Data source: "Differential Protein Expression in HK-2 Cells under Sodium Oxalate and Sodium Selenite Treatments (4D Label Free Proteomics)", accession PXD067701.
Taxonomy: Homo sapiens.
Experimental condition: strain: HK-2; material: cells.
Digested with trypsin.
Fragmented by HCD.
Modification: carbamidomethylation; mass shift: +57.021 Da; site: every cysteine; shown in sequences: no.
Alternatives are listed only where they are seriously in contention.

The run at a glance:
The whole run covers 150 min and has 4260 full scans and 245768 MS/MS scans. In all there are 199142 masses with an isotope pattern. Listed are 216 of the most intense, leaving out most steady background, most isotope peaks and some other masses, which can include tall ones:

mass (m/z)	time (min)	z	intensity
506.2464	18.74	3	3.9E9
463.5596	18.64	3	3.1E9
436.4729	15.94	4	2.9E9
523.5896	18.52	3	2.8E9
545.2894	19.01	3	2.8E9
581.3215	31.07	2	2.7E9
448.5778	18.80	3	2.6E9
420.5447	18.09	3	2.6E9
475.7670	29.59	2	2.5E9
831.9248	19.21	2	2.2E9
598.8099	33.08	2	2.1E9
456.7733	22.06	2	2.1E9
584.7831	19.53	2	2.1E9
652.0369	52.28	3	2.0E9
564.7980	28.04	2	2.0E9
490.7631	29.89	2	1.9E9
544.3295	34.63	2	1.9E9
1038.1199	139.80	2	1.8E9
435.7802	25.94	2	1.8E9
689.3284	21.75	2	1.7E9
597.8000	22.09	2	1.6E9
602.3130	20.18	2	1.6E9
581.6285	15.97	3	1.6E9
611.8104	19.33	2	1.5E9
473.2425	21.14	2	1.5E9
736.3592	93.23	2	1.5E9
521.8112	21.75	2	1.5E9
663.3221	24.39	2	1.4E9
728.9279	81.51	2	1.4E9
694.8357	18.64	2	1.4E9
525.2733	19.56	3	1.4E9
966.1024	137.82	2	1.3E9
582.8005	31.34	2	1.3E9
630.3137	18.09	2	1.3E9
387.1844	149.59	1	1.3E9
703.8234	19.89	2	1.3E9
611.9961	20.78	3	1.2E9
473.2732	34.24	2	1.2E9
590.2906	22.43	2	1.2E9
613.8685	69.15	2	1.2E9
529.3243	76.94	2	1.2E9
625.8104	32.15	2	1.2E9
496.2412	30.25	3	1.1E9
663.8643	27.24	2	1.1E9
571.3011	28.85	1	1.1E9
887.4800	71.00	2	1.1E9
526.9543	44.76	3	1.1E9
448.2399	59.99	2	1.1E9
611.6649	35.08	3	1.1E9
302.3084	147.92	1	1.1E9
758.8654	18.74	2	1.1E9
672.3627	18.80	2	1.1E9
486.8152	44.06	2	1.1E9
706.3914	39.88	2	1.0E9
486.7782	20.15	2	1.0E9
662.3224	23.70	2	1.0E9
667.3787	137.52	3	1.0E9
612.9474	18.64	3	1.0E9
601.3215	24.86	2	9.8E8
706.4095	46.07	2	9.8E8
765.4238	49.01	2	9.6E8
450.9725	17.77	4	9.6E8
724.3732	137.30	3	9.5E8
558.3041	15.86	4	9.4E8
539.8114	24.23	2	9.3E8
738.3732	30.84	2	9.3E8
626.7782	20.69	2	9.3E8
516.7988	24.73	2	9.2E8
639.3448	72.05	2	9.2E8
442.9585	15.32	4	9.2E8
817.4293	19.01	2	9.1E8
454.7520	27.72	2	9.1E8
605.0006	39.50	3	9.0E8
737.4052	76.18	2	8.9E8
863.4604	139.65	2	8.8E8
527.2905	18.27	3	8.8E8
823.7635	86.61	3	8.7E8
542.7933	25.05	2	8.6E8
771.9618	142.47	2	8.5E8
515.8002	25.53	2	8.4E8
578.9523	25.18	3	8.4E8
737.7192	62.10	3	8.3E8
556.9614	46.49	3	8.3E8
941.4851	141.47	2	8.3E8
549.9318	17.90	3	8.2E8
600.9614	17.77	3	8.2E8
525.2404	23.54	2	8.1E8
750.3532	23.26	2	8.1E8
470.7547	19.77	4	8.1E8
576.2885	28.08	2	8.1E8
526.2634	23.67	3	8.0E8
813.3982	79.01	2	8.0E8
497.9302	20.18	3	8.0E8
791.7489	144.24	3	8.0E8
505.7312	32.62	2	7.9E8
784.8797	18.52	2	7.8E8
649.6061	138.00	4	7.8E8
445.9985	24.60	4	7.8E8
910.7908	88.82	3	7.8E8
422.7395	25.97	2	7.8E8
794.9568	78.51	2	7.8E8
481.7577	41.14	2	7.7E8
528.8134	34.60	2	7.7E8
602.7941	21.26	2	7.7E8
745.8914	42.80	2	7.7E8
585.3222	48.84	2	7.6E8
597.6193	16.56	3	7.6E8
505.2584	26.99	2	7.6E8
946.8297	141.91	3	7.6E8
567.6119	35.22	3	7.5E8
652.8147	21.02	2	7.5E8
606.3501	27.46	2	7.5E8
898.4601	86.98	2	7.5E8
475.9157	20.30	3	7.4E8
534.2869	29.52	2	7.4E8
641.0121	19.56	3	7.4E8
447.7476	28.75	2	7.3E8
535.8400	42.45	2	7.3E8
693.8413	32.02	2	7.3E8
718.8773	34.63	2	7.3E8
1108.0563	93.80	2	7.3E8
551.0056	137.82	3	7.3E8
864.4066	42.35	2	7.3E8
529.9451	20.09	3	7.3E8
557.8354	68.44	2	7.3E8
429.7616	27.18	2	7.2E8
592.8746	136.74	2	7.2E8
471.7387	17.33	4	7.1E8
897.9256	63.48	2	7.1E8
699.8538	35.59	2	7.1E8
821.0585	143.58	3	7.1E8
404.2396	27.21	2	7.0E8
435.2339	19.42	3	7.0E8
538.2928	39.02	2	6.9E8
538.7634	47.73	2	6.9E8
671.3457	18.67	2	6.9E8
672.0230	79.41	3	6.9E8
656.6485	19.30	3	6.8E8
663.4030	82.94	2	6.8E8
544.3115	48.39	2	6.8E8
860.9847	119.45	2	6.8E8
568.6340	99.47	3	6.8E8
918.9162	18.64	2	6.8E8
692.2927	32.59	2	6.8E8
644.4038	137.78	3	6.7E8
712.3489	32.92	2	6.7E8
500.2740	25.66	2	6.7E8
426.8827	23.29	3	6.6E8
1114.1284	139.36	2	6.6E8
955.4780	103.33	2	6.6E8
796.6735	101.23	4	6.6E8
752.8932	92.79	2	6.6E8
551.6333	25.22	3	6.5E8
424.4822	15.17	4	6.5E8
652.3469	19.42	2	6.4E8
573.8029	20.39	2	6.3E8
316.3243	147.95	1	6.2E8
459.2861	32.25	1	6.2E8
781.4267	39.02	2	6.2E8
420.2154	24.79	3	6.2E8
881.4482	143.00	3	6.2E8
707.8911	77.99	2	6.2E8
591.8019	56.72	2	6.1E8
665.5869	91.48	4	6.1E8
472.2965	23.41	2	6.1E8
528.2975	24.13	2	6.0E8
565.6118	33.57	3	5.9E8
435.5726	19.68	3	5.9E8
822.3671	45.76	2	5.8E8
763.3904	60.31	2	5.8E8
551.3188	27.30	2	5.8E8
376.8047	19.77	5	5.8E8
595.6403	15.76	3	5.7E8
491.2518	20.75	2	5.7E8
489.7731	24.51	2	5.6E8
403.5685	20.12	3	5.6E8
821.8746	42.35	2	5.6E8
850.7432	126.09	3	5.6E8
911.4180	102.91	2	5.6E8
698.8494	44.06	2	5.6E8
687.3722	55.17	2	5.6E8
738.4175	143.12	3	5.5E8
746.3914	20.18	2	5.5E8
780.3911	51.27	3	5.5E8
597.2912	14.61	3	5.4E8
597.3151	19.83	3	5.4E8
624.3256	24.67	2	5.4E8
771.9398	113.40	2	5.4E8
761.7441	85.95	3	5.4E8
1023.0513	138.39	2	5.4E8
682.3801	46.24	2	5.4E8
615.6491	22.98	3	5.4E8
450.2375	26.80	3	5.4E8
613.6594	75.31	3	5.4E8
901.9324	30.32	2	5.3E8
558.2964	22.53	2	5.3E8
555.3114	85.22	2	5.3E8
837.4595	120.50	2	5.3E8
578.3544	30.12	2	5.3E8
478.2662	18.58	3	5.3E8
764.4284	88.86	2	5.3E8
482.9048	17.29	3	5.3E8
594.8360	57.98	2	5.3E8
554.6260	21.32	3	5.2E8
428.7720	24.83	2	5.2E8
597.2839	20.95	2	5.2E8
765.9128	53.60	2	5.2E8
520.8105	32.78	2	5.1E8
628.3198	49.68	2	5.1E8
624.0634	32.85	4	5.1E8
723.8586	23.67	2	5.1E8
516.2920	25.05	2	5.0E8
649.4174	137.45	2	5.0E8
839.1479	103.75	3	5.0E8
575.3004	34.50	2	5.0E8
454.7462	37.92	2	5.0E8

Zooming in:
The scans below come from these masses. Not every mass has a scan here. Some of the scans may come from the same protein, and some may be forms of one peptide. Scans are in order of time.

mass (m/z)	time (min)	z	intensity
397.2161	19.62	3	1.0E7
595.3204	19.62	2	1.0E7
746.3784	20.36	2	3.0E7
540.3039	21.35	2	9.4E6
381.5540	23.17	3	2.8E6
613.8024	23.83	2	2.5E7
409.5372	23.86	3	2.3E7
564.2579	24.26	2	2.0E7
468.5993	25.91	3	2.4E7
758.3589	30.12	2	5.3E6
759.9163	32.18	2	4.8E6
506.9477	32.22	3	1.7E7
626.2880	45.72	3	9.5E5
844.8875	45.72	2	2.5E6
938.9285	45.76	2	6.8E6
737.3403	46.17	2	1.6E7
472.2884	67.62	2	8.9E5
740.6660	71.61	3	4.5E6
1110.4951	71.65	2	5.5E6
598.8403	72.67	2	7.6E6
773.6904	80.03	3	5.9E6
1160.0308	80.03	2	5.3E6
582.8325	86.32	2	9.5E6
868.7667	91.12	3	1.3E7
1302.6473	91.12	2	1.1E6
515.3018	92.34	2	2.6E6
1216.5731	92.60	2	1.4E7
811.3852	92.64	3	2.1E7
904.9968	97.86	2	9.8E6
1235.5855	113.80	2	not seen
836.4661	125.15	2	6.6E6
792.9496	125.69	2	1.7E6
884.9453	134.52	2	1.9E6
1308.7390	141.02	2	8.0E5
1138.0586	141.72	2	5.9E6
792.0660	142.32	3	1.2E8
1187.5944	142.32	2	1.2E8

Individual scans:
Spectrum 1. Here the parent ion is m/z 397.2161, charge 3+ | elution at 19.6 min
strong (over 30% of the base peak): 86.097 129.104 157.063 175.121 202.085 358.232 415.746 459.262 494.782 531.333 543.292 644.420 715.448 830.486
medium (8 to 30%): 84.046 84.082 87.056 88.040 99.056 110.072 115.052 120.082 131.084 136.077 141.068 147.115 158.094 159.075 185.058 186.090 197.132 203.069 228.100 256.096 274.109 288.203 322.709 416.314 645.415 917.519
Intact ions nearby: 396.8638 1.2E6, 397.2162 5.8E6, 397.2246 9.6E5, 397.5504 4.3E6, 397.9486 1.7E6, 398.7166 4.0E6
Possible sequences:
1) SNASDALDKIR (secure)
Protein: Heat shock protein HSP 90-beta (HSP90AB1, P08238) (or a close relative)
Ion assignments:
- y1, 175.121
- y2, 288.203
- y4, 531.333
- y5, 644.420
- y5(2+), 322.709
- y6(2+), 358.232
- y7, 830.486
- y7(2+), 415.746
- y8, 917.519
- y8(2+), 459.262
- y9(2+), 494.782
- b2, 202.085
- y1-17, 158.094
- y10-17(2+), 543.292
- b2-17, 185.058
- b3-17, 256.096
- int(NA), 186.090
- int(SD), 203.069
- int(ASD), 274.109
- imm K-17, 84.082
- imm L/I, 86.097
- imm N, 87.056
- imm D, 88.040

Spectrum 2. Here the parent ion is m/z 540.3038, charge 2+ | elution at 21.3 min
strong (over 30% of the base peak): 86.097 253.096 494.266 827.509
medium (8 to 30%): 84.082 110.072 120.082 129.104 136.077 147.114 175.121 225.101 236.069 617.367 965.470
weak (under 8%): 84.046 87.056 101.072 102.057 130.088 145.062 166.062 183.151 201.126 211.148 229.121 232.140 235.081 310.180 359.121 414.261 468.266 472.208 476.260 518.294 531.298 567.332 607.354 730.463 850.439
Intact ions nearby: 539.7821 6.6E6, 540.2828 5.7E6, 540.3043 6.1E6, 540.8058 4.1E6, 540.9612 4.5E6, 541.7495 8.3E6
Possible sequences:
1) DHPIVETLR (probable)
Protein: Heat shock protein HSP 90-beta (HSP90AB1, P08238)
Ion assignments:
- y1, 175.121
- y4, 518.294
- y5, 617.367
- y6, 730.463
- y7, 827.509
- y7(2+), 414.261
- b2, 253.096
- b2-18, 235.081
- a2, 225.101
- precursor-18(2+), 531.298
- int(PI-28), 183.151
- int(VE-28), 201.126
- int(PI), 211.148
- int(VE), 229.121
- imm E-18, 84.046
- imm L/I, 86.097
- imm E, 102.057
- imm H, 110.072

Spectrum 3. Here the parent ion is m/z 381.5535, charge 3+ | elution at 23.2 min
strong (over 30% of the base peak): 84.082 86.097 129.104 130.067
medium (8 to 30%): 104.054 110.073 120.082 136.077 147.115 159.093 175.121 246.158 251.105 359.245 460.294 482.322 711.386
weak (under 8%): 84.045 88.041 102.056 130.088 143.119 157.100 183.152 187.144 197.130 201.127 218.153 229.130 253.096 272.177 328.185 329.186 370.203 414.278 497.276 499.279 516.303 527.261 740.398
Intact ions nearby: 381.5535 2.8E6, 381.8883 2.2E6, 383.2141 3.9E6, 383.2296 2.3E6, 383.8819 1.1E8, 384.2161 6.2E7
Possible sequences:
1) GVKPDWTIAR (secure)
Protein: m-AAA protease-interacting protein 1, mitochondrial (MAIP1, Q8WWC4)
Ion assignments:
- y1, 175.121
- y2, 246.158
- y3, 359.245
- y4, 460.294
- b2, 157.100
- b5, 497.276
- y2-17, 229.130
- a2, 129.104
- imm K-17, 84.082
- imm L/I, 86.097
- imm D, 88.041
- imm W, 159.093

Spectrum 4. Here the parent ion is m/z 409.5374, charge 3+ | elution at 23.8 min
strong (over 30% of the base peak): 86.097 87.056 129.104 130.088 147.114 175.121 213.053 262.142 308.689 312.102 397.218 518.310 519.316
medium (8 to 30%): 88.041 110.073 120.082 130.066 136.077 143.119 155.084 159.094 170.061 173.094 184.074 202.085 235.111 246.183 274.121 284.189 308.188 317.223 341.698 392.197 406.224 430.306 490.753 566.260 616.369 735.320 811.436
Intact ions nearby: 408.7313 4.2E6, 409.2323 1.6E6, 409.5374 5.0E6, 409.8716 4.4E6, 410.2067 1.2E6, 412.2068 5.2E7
Possible sequences:
1) NDWEDHLAVK (secure)
Protein: Heat shock protein HSP 90-beta (HSP90AB1, P08238) (or a close relative)
Ion assignments:
- y1, 147.114
- y2, 246.183
- y3, 317.223
- y4, 430.306
- y5(2+), 284.189
- y6(2+), 341.698
- y7, 811.436
- y7(2+), 406.224
- y1-18, 129.104
- y1-17, 130.088
- y7-18(2+), 397.218
- y8-17(2+), 490.753
- b2-17, 213.053
- a1, 87.056
- a2, 202.085
- imm L/I, 86.097
- imm D, 88.041
- imm H, 110.073
- imm W, 159.094

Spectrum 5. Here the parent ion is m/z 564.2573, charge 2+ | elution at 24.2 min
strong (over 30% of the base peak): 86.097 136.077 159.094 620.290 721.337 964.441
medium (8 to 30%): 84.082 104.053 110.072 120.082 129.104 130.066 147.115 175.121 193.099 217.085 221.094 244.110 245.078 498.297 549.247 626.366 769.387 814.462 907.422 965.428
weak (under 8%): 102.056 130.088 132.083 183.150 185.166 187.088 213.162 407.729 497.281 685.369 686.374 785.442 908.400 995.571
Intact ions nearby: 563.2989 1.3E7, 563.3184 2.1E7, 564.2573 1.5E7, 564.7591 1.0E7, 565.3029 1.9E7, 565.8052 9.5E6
Possible sequences:
1) YGWTANMER (secure)
Protein: Heat shock protein HSP 90-beta (HSP90AB1, P08238) (or a close relative)
Ion assignments:
- y1, 175.121
- y4, 549.247
- y5, 620.290
- y6, 721.337
- y7, 907.422
- y8, 964.441
- b2, 221.094
- a2, 193.099
- int(GW), 244.110
- imm E, 102.056
- imm M, 104.053
- imm Y, 136.077
- imm W, 159.094

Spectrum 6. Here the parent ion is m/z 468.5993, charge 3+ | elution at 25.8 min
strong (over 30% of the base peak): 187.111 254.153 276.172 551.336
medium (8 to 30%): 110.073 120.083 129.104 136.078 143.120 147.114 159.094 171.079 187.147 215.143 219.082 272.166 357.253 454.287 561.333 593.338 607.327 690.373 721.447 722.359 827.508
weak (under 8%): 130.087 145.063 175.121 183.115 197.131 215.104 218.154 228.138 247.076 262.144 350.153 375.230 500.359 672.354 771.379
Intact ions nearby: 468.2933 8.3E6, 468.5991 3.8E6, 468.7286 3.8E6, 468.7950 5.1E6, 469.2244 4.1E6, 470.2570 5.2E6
Possible sequences: unknown

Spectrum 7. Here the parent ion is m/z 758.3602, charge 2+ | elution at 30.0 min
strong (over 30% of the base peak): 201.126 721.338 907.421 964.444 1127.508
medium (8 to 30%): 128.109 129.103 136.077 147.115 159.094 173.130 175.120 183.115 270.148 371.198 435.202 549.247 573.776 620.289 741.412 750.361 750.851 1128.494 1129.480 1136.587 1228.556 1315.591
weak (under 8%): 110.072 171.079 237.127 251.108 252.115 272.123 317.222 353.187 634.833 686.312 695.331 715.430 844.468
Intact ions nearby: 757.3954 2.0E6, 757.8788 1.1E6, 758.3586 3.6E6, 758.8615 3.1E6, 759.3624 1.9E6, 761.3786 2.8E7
Against scan 5, this peptide measures about 388.21 Da heavier. The peaks in common include that scan's y1, y4, y5, y6, y7 and y8.
Possible sequences:
1) VTSTYGWTANMER (secure)
Protein: Heat shock protein HSP 90-beta (HSP90AB1, P08238) (or a close relative)
Ion assignments:
- y1, 175.120
- y4, 549.247
- y5, 620.289
- y6, 721.338
- y7, 907.421
- y8, 964.444
- y9, 1127.508
- y10, 1228.556
- y11, 1315.591
- b2, 201.126
- b2-18, 183.115
- b3-18, 270.148
- b4-18, 371.198
- a2, 173.130
- imm Y, 136.077
- imm W, 159.094

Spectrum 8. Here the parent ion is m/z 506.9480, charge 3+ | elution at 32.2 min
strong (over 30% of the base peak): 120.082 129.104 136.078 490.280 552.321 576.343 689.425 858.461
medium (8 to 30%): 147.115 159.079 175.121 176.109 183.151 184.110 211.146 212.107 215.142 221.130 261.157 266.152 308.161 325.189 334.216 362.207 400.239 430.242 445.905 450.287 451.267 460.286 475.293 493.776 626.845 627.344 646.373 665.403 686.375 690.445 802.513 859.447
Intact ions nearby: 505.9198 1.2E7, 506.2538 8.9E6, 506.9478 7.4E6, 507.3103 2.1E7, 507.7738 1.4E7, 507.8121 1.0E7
Possible sequences:
1) FTQGVKPDWTIAR (secure)
Protein: m-AAA protease-interacting protein 1, mitochondrial (MAIP1, Q8WWC4)
Ion assignments:
- y1, 175.121
- y4, 460.286
- y5, 646.373
- y7, 858.461
- y8(2+), 493.776
- y12(2+), 686.375
- y11-18(2+), 626.845
- y11-17(2+), 627.344
- a2, 221.130
- imm F, 120.082

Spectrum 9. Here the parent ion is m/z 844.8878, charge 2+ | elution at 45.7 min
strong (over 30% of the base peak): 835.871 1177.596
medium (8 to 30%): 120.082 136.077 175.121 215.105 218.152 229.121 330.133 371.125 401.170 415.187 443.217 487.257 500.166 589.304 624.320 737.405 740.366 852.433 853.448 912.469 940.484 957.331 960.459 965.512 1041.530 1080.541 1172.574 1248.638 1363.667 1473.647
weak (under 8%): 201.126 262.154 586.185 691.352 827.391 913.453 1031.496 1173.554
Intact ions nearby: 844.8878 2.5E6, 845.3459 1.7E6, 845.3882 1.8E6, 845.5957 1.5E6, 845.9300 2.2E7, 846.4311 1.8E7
Possible sequences:
1) QSGDEMTSLSEYVSR (secure)
Protein: Heat shock protein HSP 90-beta (HSP90AB1, P08238)
Ion assignments:
- y1, 175.121
- y2, 262.154
- y6, 740.366
- y7, 853.448
- y8, 940.484
- y9, 1041.530
- y10, 1172.574
- b4-17, 371.125
- b5-17, 500.166
- precursor-18(2+), 835.871
- imm Y, 136.077

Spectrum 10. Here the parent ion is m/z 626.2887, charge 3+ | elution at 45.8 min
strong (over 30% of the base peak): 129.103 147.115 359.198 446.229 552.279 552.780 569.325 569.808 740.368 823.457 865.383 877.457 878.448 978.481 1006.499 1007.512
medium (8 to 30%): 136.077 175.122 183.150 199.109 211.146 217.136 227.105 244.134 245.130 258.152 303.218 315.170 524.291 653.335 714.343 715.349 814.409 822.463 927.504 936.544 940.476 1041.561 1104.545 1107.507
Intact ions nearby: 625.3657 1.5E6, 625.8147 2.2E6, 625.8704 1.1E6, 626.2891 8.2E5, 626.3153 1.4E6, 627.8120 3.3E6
Possible sequences:
1) TSQSGDEMTSLSEYVSR (probable)
Protein: Heat shock protein HSP 90-beta (HSP90AB1, P08238)
Ion assignments:
- y1, 175.122
- y4, 524.291
- y5, 653.335
- y6, 740.368
- y2-17, 245.130
- imm Y, 136.077

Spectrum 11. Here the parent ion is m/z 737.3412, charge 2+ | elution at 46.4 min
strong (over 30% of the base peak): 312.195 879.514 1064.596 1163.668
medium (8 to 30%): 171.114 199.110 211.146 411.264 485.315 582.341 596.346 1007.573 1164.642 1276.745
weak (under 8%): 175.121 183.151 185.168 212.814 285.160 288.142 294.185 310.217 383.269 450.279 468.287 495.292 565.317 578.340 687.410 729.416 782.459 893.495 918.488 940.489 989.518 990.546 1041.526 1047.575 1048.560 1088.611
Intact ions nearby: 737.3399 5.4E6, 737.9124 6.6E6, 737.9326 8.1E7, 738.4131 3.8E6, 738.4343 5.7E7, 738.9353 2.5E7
Possible sequences:
1) GDEMTSLSEYVSR (uncertain)
Protein: Heat shock protein HSP 90-beta (HSP90AB1, P08238), if the peptide is right
Ion assignments:
- y1, 175.121
- y8, 940.489
- y9, 1041.526

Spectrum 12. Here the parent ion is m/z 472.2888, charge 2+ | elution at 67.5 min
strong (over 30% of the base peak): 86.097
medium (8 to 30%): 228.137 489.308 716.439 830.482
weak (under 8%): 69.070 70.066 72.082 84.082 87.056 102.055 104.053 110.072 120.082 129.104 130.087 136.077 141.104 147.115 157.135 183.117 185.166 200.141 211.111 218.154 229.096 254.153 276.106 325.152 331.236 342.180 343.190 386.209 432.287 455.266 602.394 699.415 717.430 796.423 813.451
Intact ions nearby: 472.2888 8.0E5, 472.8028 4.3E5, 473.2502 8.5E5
Possible sequences:
1) INNLGTIAK (secure)
Protein: Heat shock protein HSP 90-beta (HSP90AB1, P08238) (or a close relative)
Ion assignments:
- y1, 147.115
- y2, 218.154
- y3, 331.236
- y4, 432.287
- y5, 489.308
- y6, 602.394
- y7, 716.439
- y8, 830.482
- b2, 228.137
- b3, 342.180
- b4, 455.266
- y1-18, 129.104
- y1-17, 130.087
- y7-17, 699.415
- y8-17, 813.451
- b2-17, 211.111
- b3-17, 325.152
- a2, 200.141
- int(NN), 229.096
- int(NLGT), 386.209
- imm K-17, 84.082
- imm L/I, 86.097
- imm N, 87.056

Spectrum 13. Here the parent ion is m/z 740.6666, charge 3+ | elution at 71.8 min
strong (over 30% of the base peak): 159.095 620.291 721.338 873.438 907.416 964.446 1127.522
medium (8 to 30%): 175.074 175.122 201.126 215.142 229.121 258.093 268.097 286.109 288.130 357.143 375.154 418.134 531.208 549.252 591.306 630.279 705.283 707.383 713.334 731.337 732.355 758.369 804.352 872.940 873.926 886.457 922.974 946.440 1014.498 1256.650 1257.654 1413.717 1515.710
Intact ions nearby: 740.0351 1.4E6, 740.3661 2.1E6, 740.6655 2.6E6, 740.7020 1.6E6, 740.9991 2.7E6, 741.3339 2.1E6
Against scan 7, this peptide measures about 704.27 Da heavier. The peaks in common include that scan's y1, y4, y5, y6, y7, y8 and y9.
Possible sequences:
1) SSPCCIVTSTYGWTANMER (secure)
Protein: Heat shock protein HSP 90-beta (HSP90AB1, P08238)
Ion assignments:
- y1, 175.122
- y4, 549.252
- y5, 620.291
- y6, 721.338
- y7, 907.416
- y8, 964.446
- y9, 1127.522
- y13, 1515.710
- y13(2+), 758.369
- b2, 175.074
- b6, 705.283
- b7, 804.352
- y8-18, 946.440
- int(VT), 201.126
- int(PC), 258.093
- int(PCCIV), 630.279
- int(PCCIVT), 731.337
- imm W, 159.095

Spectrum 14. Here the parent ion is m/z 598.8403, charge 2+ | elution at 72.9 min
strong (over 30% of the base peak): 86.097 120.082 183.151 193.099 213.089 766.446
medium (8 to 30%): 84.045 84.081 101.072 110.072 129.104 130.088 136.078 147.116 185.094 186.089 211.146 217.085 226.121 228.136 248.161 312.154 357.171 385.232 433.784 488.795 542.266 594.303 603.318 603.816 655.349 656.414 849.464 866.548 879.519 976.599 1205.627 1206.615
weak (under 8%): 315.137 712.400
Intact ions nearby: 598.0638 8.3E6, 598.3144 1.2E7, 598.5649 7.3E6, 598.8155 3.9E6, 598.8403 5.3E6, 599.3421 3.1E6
Possible sequences:
1) GYPITLYLEK (favoured)
Protein: Heat shock protein HSP 90-beta (HSP90AB1, P08238) (or a close relative), if the peptide is right
Ion assignments:
- y1, 147.116
- y6, 766.446
- y7, 879.519
- y8(2+), 488.795
- y1-18, 129.104
- y1-17, 130.088
- a2, 193.099
- imm E-18, 84.045
- imm K-17, 84.081
- imm L/I, 86.097
- imm Y, 136.078

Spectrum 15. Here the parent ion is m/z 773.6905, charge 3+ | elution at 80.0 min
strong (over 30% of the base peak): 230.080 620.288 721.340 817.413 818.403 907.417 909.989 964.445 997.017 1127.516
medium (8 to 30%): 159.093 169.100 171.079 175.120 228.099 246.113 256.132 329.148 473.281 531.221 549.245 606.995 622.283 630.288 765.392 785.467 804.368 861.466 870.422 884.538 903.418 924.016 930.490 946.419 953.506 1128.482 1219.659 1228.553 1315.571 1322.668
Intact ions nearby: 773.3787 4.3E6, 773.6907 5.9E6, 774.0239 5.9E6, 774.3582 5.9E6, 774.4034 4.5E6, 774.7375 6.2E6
Relative to scan 13, the neutral mass is about 99.07 Da heavier. Recurring here: that scan's y1, y4, y5, y6, y7, y8 and y9. Shifted by that mass: scan 13's b7 to 903.418 (b8 here).
Possible sequences:
1) VSSPCCIVTSTYGWTANMER (secure)
Protein: Heat shock protein HSP 90-beta (HSP90AB1, P08238)
Ion assignments:
- y1, 175.120
- y4, 549.245
- y5, 620.288
- y6, 721.340
- y7, 907.417
- y8, 964.445
- y9, 1127.516
- y10, 1228.553
- y11, 1315.571
- b5, 531.221
- b8, 903.418
- y8-18, 946.419
- b2-18, 169.100
- b3-18, 256.132
- imm W, 159.093

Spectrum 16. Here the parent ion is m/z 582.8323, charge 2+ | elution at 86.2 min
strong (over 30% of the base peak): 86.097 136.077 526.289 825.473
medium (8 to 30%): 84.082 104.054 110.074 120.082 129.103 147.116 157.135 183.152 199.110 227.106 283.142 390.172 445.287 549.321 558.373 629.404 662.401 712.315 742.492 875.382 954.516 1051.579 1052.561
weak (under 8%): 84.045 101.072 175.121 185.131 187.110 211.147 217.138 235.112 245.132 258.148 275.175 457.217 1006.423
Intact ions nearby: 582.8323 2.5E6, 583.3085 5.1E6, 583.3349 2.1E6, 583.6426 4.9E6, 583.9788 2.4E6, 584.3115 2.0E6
Possible sequences:
1) IPEYLNFIR (secure)
Protein: Heat shock protein HSP 90-beta (HSP90AB1, P08238) (or a close relative)
Ion assignments:
- y1, 175.121
- y4, 549.321
- y5, 662.401
- y6, 825.473
- y7, 954.516
- y8, 1051.579
- y8(2+), 526.289
- b2, 211.147
- a2, 183.152
- int(PE-28), 199.110
- int(PE), 227.106
- int(PEY), 390.172
- imm E-18, 84.045
- imm L/I, 86.097
- imm F, 120.082
- imm Y, 136.077

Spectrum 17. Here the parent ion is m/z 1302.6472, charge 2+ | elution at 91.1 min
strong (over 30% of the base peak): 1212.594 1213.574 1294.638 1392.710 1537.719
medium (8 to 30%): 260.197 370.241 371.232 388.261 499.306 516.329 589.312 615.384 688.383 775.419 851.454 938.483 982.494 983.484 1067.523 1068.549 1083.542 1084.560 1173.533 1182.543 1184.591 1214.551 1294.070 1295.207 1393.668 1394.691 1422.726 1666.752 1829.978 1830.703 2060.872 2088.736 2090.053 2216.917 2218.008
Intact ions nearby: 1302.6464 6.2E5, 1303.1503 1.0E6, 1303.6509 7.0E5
Possible sequences:
1) RGFEVVYMTEPIDEYCVQQLK (secure)
Protein: Heat shock protein HSP 90-beta (HSP90AB1, P08238)
Ion assignments:
- y2, 260.197
- y3, 388.261
- y5, 615.384
- y6, 775.419
- y7, 938.483
- y8, 1067.523
- y9, 1182.543
- y11, 1392.710
- b5, 589.312
- b6, 688.383
- b7, 851.454
- b8, 982.494
- b9, 1083.542
- b10, 1212.594
- b12, 1422.726
- b13, 1537.719
- b14, 1666.752
- y3-17, 371.232
- a10, 1184.591

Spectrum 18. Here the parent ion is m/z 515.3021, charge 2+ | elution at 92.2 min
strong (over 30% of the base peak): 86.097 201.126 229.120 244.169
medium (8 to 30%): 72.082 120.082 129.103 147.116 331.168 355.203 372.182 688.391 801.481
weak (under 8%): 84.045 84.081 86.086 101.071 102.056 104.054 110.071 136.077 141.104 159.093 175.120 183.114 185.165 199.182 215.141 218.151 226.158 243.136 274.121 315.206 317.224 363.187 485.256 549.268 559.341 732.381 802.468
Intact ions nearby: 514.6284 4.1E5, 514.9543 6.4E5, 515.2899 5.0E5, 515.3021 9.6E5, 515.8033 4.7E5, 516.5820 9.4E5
Possible sequences:
1) DLLEELVAK (secure)
Protein: m-AAA protease-interacting protein 1, mitochondrial (MAIP1, Q8WWC4)
Ion assignments:
- y1, 147.116
- y2, 218.151
- y3, 317.224
- y5, 559.341
- y6, 688.391
- y7, 801.481
- b2, 229.120
- y1-18, 129.103
- a2, 201.126
- int(LE-28), 215.141
- int(LE), 243.136
- int(LEE), 372.182
- imm V, 72.082
- imm E-18, 84.045
- imm K-17, 84.081
- imm L/I, 86.097
- imm E, 102.056

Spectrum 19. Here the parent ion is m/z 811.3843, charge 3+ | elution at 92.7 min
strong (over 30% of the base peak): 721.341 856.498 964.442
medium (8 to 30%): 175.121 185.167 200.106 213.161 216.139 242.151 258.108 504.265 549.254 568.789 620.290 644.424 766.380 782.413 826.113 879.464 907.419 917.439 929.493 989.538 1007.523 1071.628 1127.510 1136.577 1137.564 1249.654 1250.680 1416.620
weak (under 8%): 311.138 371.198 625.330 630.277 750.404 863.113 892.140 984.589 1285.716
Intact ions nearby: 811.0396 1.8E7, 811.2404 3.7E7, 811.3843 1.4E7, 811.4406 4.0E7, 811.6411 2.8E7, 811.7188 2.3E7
Compared with scan 15, the neutral mass is about 113.08 Da heavier. The peaks in common include scan 15's y1, y4, y5, y6, y7, y8 and y9.
Possible sequences:
1) LVSSPCCIVTSTYGWTANMER (secure)
Protein: Heat shock protein HSP 90-beta (HSP90AB1, P08238)
Ion assignments:
- y1, 175.121
- y4, 549.254
- y5, 620.290
- y6, 721.341
- y7, 907.419
- y8, 964.442
- y9, 1127.510
- y12, 1416.620
- b2, 213.161
- b8, 917.439
- a2, 185.167
- int(VSSP), 371.198
Apparently also in the isolation window: KLHEEEIQELQAQIQEQHVQIDVDVSKPDLTAALR, 5+, precursor 811.04. Ions: b6 766.380, y8 856.498, b7 879.464, b8 1007.523, y10 1071.628, b9 1136.577, b10 1249.654

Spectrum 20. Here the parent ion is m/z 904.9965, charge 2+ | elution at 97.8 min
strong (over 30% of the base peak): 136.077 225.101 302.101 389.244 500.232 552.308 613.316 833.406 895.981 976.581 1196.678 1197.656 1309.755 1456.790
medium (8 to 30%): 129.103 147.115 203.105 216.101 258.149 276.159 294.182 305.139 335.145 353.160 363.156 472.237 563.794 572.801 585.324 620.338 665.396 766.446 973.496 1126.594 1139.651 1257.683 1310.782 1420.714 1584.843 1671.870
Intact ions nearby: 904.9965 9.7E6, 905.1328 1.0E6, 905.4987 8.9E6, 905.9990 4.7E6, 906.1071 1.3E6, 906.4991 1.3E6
Possible sequences:
1) HSQFIGYPITLYLEK (uncertain)
2) HSQFLGYPITLYLEK (uncertain)
Protein: Heat shock protein HSP 90-beta (HSP90AB1, P08238) (or a close relative)
Ion assignments (best match):
- y1, 147.115
- y2, 276.159
- y3, 389.244
- y4, 552.308
- y5, 665.396
- y6, 766.446
- y8, 976.581
- y9, 1139.651
- y10, 1196.678
- y11, 1309.755
- b2, 225.101
- b3, 353.160
- b4, 500.232
- b5, 613.316
- b7, 833.406
- b10(2+), 572.801
- b11, 1257.683
- y1-18, 129.103
- y2-18, 258.149
- b3-18, 335.145
- b10-18, 1126.594
- b10-18(2+), 563.794
- b11-18(2+), 620.338
- a4, 472.237
- a5, 585.324
- precursor-18(2+), 895.981
- int(SQ), 216.101
- imm Y, 136.077

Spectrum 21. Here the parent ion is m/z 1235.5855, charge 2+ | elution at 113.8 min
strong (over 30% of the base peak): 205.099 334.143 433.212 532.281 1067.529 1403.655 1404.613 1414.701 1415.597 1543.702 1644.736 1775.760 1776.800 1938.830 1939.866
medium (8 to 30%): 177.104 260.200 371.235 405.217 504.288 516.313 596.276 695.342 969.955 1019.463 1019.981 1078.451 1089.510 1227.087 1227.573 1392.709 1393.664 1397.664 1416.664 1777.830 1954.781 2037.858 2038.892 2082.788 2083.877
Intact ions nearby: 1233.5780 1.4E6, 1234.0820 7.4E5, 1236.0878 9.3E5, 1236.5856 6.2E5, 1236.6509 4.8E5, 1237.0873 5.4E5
Compared with scan 17, the neutral mass is about 134.12 Da lighter. Recurring here: scan 17's y2, y8 and y11. Shifted by that mass: scan 17's b10 to 1078.451 (b9 here).
Possible sequences:
1) GFEVVYMTEPIDEYCVQQLK with a sodium ion in place of a proton (+21.982 Da) (unlocalised) (probable)
Protein: Heat shock protein HSP 90-beta (HSP90AB1, P08238) (or a close relative)
Ion assignments:
- y2, 260.200
- y4, 516.313
- y8, 1067.529
- y11, 1392.709
- y12, 1543.702
- y13, 1644.736
- y15, 1938.830
- y15(2+), 969.955
- y16(2+), 1019.463
- b2, 205.099
- b3, 334.143
- b4, 433.212
- b5, 532.281
- b6, 695.342
- b9, 1078.451
- y3-17, 371.235
- a2, 177.104
- a4, 405.217
- a5, 504.288

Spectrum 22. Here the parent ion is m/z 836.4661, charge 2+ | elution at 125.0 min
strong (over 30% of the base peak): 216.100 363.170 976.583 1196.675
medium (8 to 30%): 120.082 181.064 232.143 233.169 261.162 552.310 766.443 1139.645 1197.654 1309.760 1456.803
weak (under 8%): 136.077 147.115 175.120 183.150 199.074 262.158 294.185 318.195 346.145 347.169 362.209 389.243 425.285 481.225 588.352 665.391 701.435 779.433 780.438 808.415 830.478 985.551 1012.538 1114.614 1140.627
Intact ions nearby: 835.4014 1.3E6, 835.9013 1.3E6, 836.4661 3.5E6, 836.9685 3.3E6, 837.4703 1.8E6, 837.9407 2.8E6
Possible sequences:
1) SQFIGYPITLYLEK (uncertain)
2) SQFLGYPITLYLEK (uncertain)
Protein: Heat shock protein HSP 90-beta (HSP90AB1, P08238) (or a close relative)
Ion assignments (best match):
- y1, 147.115
- y3, 389.243
- y4, 552.310
- y5, 665.391
- y6, 766.443
- y8, 976.583
- y9, 1139.645
- y10, 1196.675
- y11, 1309.760
- b2, 216.100
- b3, 363.170
- b2-17, 199.074
- b3-17, 346.145
- int(FI-28), 233.169
- int(FI), 261.162
- int(PITLYL), 701.435
- imm F, 120.082
- imm Y, 136.077

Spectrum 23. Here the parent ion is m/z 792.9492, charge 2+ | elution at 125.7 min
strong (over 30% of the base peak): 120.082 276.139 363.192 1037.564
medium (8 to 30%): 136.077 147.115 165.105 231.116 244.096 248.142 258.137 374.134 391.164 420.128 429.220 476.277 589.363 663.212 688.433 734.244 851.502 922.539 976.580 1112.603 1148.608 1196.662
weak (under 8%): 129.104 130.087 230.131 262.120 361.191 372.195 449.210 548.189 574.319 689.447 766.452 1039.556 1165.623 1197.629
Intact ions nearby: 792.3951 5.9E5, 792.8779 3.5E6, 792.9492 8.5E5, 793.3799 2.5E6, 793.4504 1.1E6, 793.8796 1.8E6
Possible sequences:
1) QFIGYPITLYLEK (outside chance)
2) QFLGYPITLYLEK (outside chance)
Protein: Heat shock protein HSP 90-beta (HSP90AB1, P08238) (or a close relative), if the peptide is right
Ion assignments (best match):
- y1, 147.115
- y8, 976.580
- y10, 1196.662
- b2, 276.139
- y1-18, 129.104
- y1-17, 130.087
- b3-17, 372.195
- b4-17, 429.220
- a2, 248.142
- imm F, 120.082
- imm Y, 136.077

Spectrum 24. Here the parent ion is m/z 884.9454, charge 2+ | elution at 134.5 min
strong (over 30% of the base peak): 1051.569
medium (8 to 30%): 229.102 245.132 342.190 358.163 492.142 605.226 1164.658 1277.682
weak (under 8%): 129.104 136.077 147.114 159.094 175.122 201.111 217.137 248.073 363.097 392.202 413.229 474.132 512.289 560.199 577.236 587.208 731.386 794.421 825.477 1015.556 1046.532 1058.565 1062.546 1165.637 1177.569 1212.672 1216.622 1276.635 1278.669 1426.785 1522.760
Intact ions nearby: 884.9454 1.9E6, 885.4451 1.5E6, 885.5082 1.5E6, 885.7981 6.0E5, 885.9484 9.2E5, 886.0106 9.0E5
Relative to scan 16, this peptide measures about 604.23 Da heavier. Shared peaks include scan 16's y1, y6 and y8.
Possible sequences:
1) SCDELIPEYLNFIR (secure)
Protein: Heat shock protein HSP 90-beta (HSP90AB1, P08238)
Ion assignments:
- y1, 175.122
- y6, 825.477
- y8, 1051.569
- y9, 1164.658
- b2, 248.073
- b3, 363.097
- b4, 492.142
- b5, 605.226
- b4-18, 474.132
- b5-18, 587.208
- a5, 577.236
- int(DEL), 358.163
- imm Y, 136.077

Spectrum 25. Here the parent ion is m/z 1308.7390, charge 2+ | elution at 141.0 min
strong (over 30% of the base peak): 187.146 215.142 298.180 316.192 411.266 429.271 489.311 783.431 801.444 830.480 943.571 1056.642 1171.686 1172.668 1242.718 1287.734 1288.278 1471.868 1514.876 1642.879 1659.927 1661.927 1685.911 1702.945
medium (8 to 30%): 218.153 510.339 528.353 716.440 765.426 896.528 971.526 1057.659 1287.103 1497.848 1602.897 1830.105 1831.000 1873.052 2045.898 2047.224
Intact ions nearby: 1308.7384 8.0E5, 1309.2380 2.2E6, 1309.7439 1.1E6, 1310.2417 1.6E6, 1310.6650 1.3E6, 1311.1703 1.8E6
Possible sequences:
1) TLTIVDTGIGMTK[+43.0058]ADLINNLGTIAK (uncertain)
2) TLTLVDTGIGMTK[+43.0058]ADLINNLGTIAK (uncertain)
Protein: Heat shock protein HSP 90-beta (HSP90AB1, P08238) (or a close relative)
Ion assignments (best match):
- y2, 218.153
- y5, 489.311
- y7, 716.440
- y8, 830.480
- y9, 943.571
- y10, 1056.642
- y11, 1171.686
- y12, 1242.718
- y14, 1514.876
- y16, 1702.945
- y18, 1873.052
- b2, 215.142
- b3, 316.192
- b4, 429.271
- b5, 528.353
- b8, 801.444
- y14-17, 1497.848
- y16-17, 1685.911
- b3-18, 298.180
- b4-18, 411.266
- b5-18, 510.339
- b8-18, 783.431
- b9-18, 896.528
- a2, 187.146

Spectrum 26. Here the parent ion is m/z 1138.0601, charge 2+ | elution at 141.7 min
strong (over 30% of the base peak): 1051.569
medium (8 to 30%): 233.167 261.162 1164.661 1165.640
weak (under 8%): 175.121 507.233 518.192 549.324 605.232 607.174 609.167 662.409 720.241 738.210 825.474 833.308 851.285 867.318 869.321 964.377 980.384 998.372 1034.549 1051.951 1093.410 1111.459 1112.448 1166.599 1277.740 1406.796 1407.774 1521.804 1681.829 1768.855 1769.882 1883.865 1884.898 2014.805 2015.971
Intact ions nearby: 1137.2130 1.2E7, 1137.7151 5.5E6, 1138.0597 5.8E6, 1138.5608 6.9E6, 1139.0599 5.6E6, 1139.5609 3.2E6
Against scan 24, this peptide measures about 506.23 Da heavier. Recurring here: that scan's y1, y6, y8 and y9. Shifted by that mass: that scan's b3 to 869.321 (b7 here), b4 to 998.372 (b8 here), b5 to 1111.459 (b9 here).
Possible sequences:
1) FIMDSCDELIPEYLNFIR (secure)
Protein: Heat shock protein HSP 90-beta (HSP90AB1, P08238)
Ion assignments:
- y1, 175.121
- y4, 549.324
- y5, 662.409
- y6, 825.474
- y8, 1051.569
- y9, 1164.661
- y10, 1277.740
- y11, 1406.796
- y12, 1521.804
- y13, 1681.829
- y14, 1768.855
- y15, 1883.865
- b2, 261.162
- b4, 507.233
- b7, 869.321
- b8, 998.372
- b9, 1111.459
- y8-17, 1034.549
- a2, 233.167

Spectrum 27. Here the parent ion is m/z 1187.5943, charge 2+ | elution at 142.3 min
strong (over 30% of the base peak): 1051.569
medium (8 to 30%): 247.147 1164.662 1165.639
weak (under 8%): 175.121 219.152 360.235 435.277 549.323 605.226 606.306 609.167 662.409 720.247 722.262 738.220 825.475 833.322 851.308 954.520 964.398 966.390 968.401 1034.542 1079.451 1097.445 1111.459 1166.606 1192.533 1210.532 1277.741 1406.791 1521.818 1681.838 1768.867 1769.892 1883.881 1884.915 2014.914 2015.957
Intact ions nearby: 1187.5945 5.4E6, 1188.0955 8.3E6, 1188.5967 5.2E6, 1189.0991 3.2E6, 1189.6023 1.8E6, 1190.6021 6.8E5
Against scan 26, this peptide measures about 99.07 Da heavier. Recurring here: scan 26's y6, y8, y9, y10, y11, y12, y13 and y14. Shifted by that mass: that scan's b2 to 360.235 (b3 here), b4 to 606.306 (b5 here), b7 to 968.401 (b8 here), b8 to 1097.445 (b9 here), b9 to 1210.532 (b10 here).
Possible sequences:
1) VFIMDSCDELIPEYLNFIR (secure)
Protein: Heat shock protein HSP 90-beta (HSP90AB1, P08238)
Ion assignments:
- y1, 175.121
- y3, 435.277
- y4, 549.323
- y5, 662.409
- y6, 825.475
- y7, 954.520
- y8, 1051.569
- y9, 1164.662
- y10, 1277.741
- y11, 1406.791
- y12, 1521.818
- y13, 1681.838
- y14, 1768.867
- b2, 247.147
- b3, 360.235
- b5, 606.306
- b8, 968.401
- b9, 1097.445
- b10, 1210.532
- y8-17, 1034.542
- b10-18, 1192.533
- a2, 219.152

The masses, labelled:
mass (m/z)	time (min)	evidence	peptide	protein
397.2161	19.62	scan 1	SNASDALDKIR	HSP90AB1 (or a close relative)
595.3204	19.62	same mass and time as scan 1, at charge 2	SNASDALDKIR	HSP90AB1 (or a close relative)
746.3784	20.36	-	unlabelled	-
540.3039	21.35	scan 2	DHPIVETLR	HSP90AB1
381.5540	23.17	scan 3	GVKPDWTIAR	MAIP1
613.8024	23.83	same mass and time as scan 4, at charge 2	NDWEDHLAVK	HSP90AB1 (or a close relative)
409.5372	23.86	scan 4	NDWEDHLAVK	HSP90AB1 (or a close relative)
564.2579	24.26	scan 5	YGWTANMER	HSP90AB1 (or a close relative)
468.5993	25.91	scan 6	unlabelled	-
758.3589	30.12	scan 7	VTSTYGWTANMER	HSP90AB1 (or a close relative)
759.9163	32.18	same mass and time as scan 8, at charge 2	FTQGVKPDWTIAR	MAIP1
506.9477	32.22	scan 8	FTQGVKPDWTIAR	MAIP1
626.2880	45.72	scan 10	TSQSGDEMTSLSEYVSR	HSP90AB1
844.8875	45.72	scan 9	QSGDEMTSLSEYVSR	HSP90AB1
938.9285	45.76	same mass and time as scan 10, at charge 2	TSQSGDEMTSLSEYVSR	HSP90AB1
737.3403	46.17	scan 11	GDEMTSLSEYVSR (only a guess)	HSP90AB1, if the peptide is right
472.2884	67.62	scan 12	INNLGTIAK	HSP90AB1 (or a close relative)
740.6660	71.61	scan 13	SSPCCIVTSTYGWTANMER	HSP90AB1
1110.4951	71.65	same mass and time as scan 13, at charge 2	SSPCCIVTSTYGWTANMER	HSP90AB1
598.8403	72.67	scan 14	GYPITLYLEK (uncertain)	HSP90AB1 (or a close relative), if the peptide is right
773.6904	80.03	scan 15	VSSPCCIVTSTYGWTANMER	HSP90AB1
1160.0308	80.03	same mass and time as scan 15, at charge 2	VSSPCCIVTSTYGWTANMER	HSP90AB1
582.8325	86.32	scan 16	IPEYLNFIR	HSP90AB1 (or a close relative)
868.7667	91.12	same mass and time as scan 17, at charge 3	RGFEVVYMTEPIDEYCVQQLK	HSP90AB1
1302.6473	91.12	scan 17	RGFEVVYMTEPIDEYCVQQLK	HSP90AB1
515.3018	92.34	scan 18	DLLEELVAK	MAIP1
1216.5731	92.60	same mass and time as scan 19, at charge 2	LVSSPCCIVTSTYGWTANMER	HSP90AB1
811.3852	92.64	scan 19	LVSSPCCIVTSTYGWTANMER	HSP90AB1
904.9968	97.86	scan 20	HSQFIGYPITLYLEK (I or L uncertain)	HSP90AB1 (or a close relative)
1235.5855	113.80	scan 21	GFEVVYMTEPIDEYCVQQLK with a sodium ion in place of a proton (+21.982 Da) (unlocalised)	HSP90AB1 (or a close relative)
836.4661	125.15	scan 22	SQFIGYPITLYLEK (I or L uncertain)	HSP90AB1 (or a close relative)
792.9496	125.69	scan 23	QFIGYPITLYLEK (only a guess)	HSP90AB1 (or a close relative), if the peptide is right
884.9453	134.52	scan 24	SCDELIPEYLNFIR	HSP90AB1
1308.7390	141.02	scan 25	TLTIVDTGIGMTK[+43.0058]ADLINNLGTIAK (I or L uncertain)	HSP90AB1 (or a close relative)
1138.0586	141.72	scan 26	FIMDSCDELIPEYLNFIR	HSP90AB1
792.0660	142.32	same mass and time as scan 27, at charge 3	VFIMDSCDELIPEYLNFIR	HSP90AB1
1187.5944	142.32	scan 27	VFIMDSCDELIPEYLNFIR	HSP90AB1

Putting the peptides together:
- Scans 1, 2, 4, 5, 7, 9, 10, 12, 13, 15, 16, 17, 19, 20, 21, 22, 24, 25, 26 and 27: 20 peptides of Heat shock protein HSP 90-beta (HSP90AB1, P08238). These scans cover residues 45-55, 83-107, 205-219, 310-319, 360-378, 459-475, 506-526, 584-604 and 631-639 of its 724 residues. 10 of the peptides could also come from a close relative. Scans 11, 14 and 23 may belong here too.
- Scans 3, 8 and 18: 3 peptides of m-AAA protease-interacting protein 1, mitochondrial (MAIP1, Q8WWC4). These scans cover residues 165-173 and 271-283 of its 291 residues.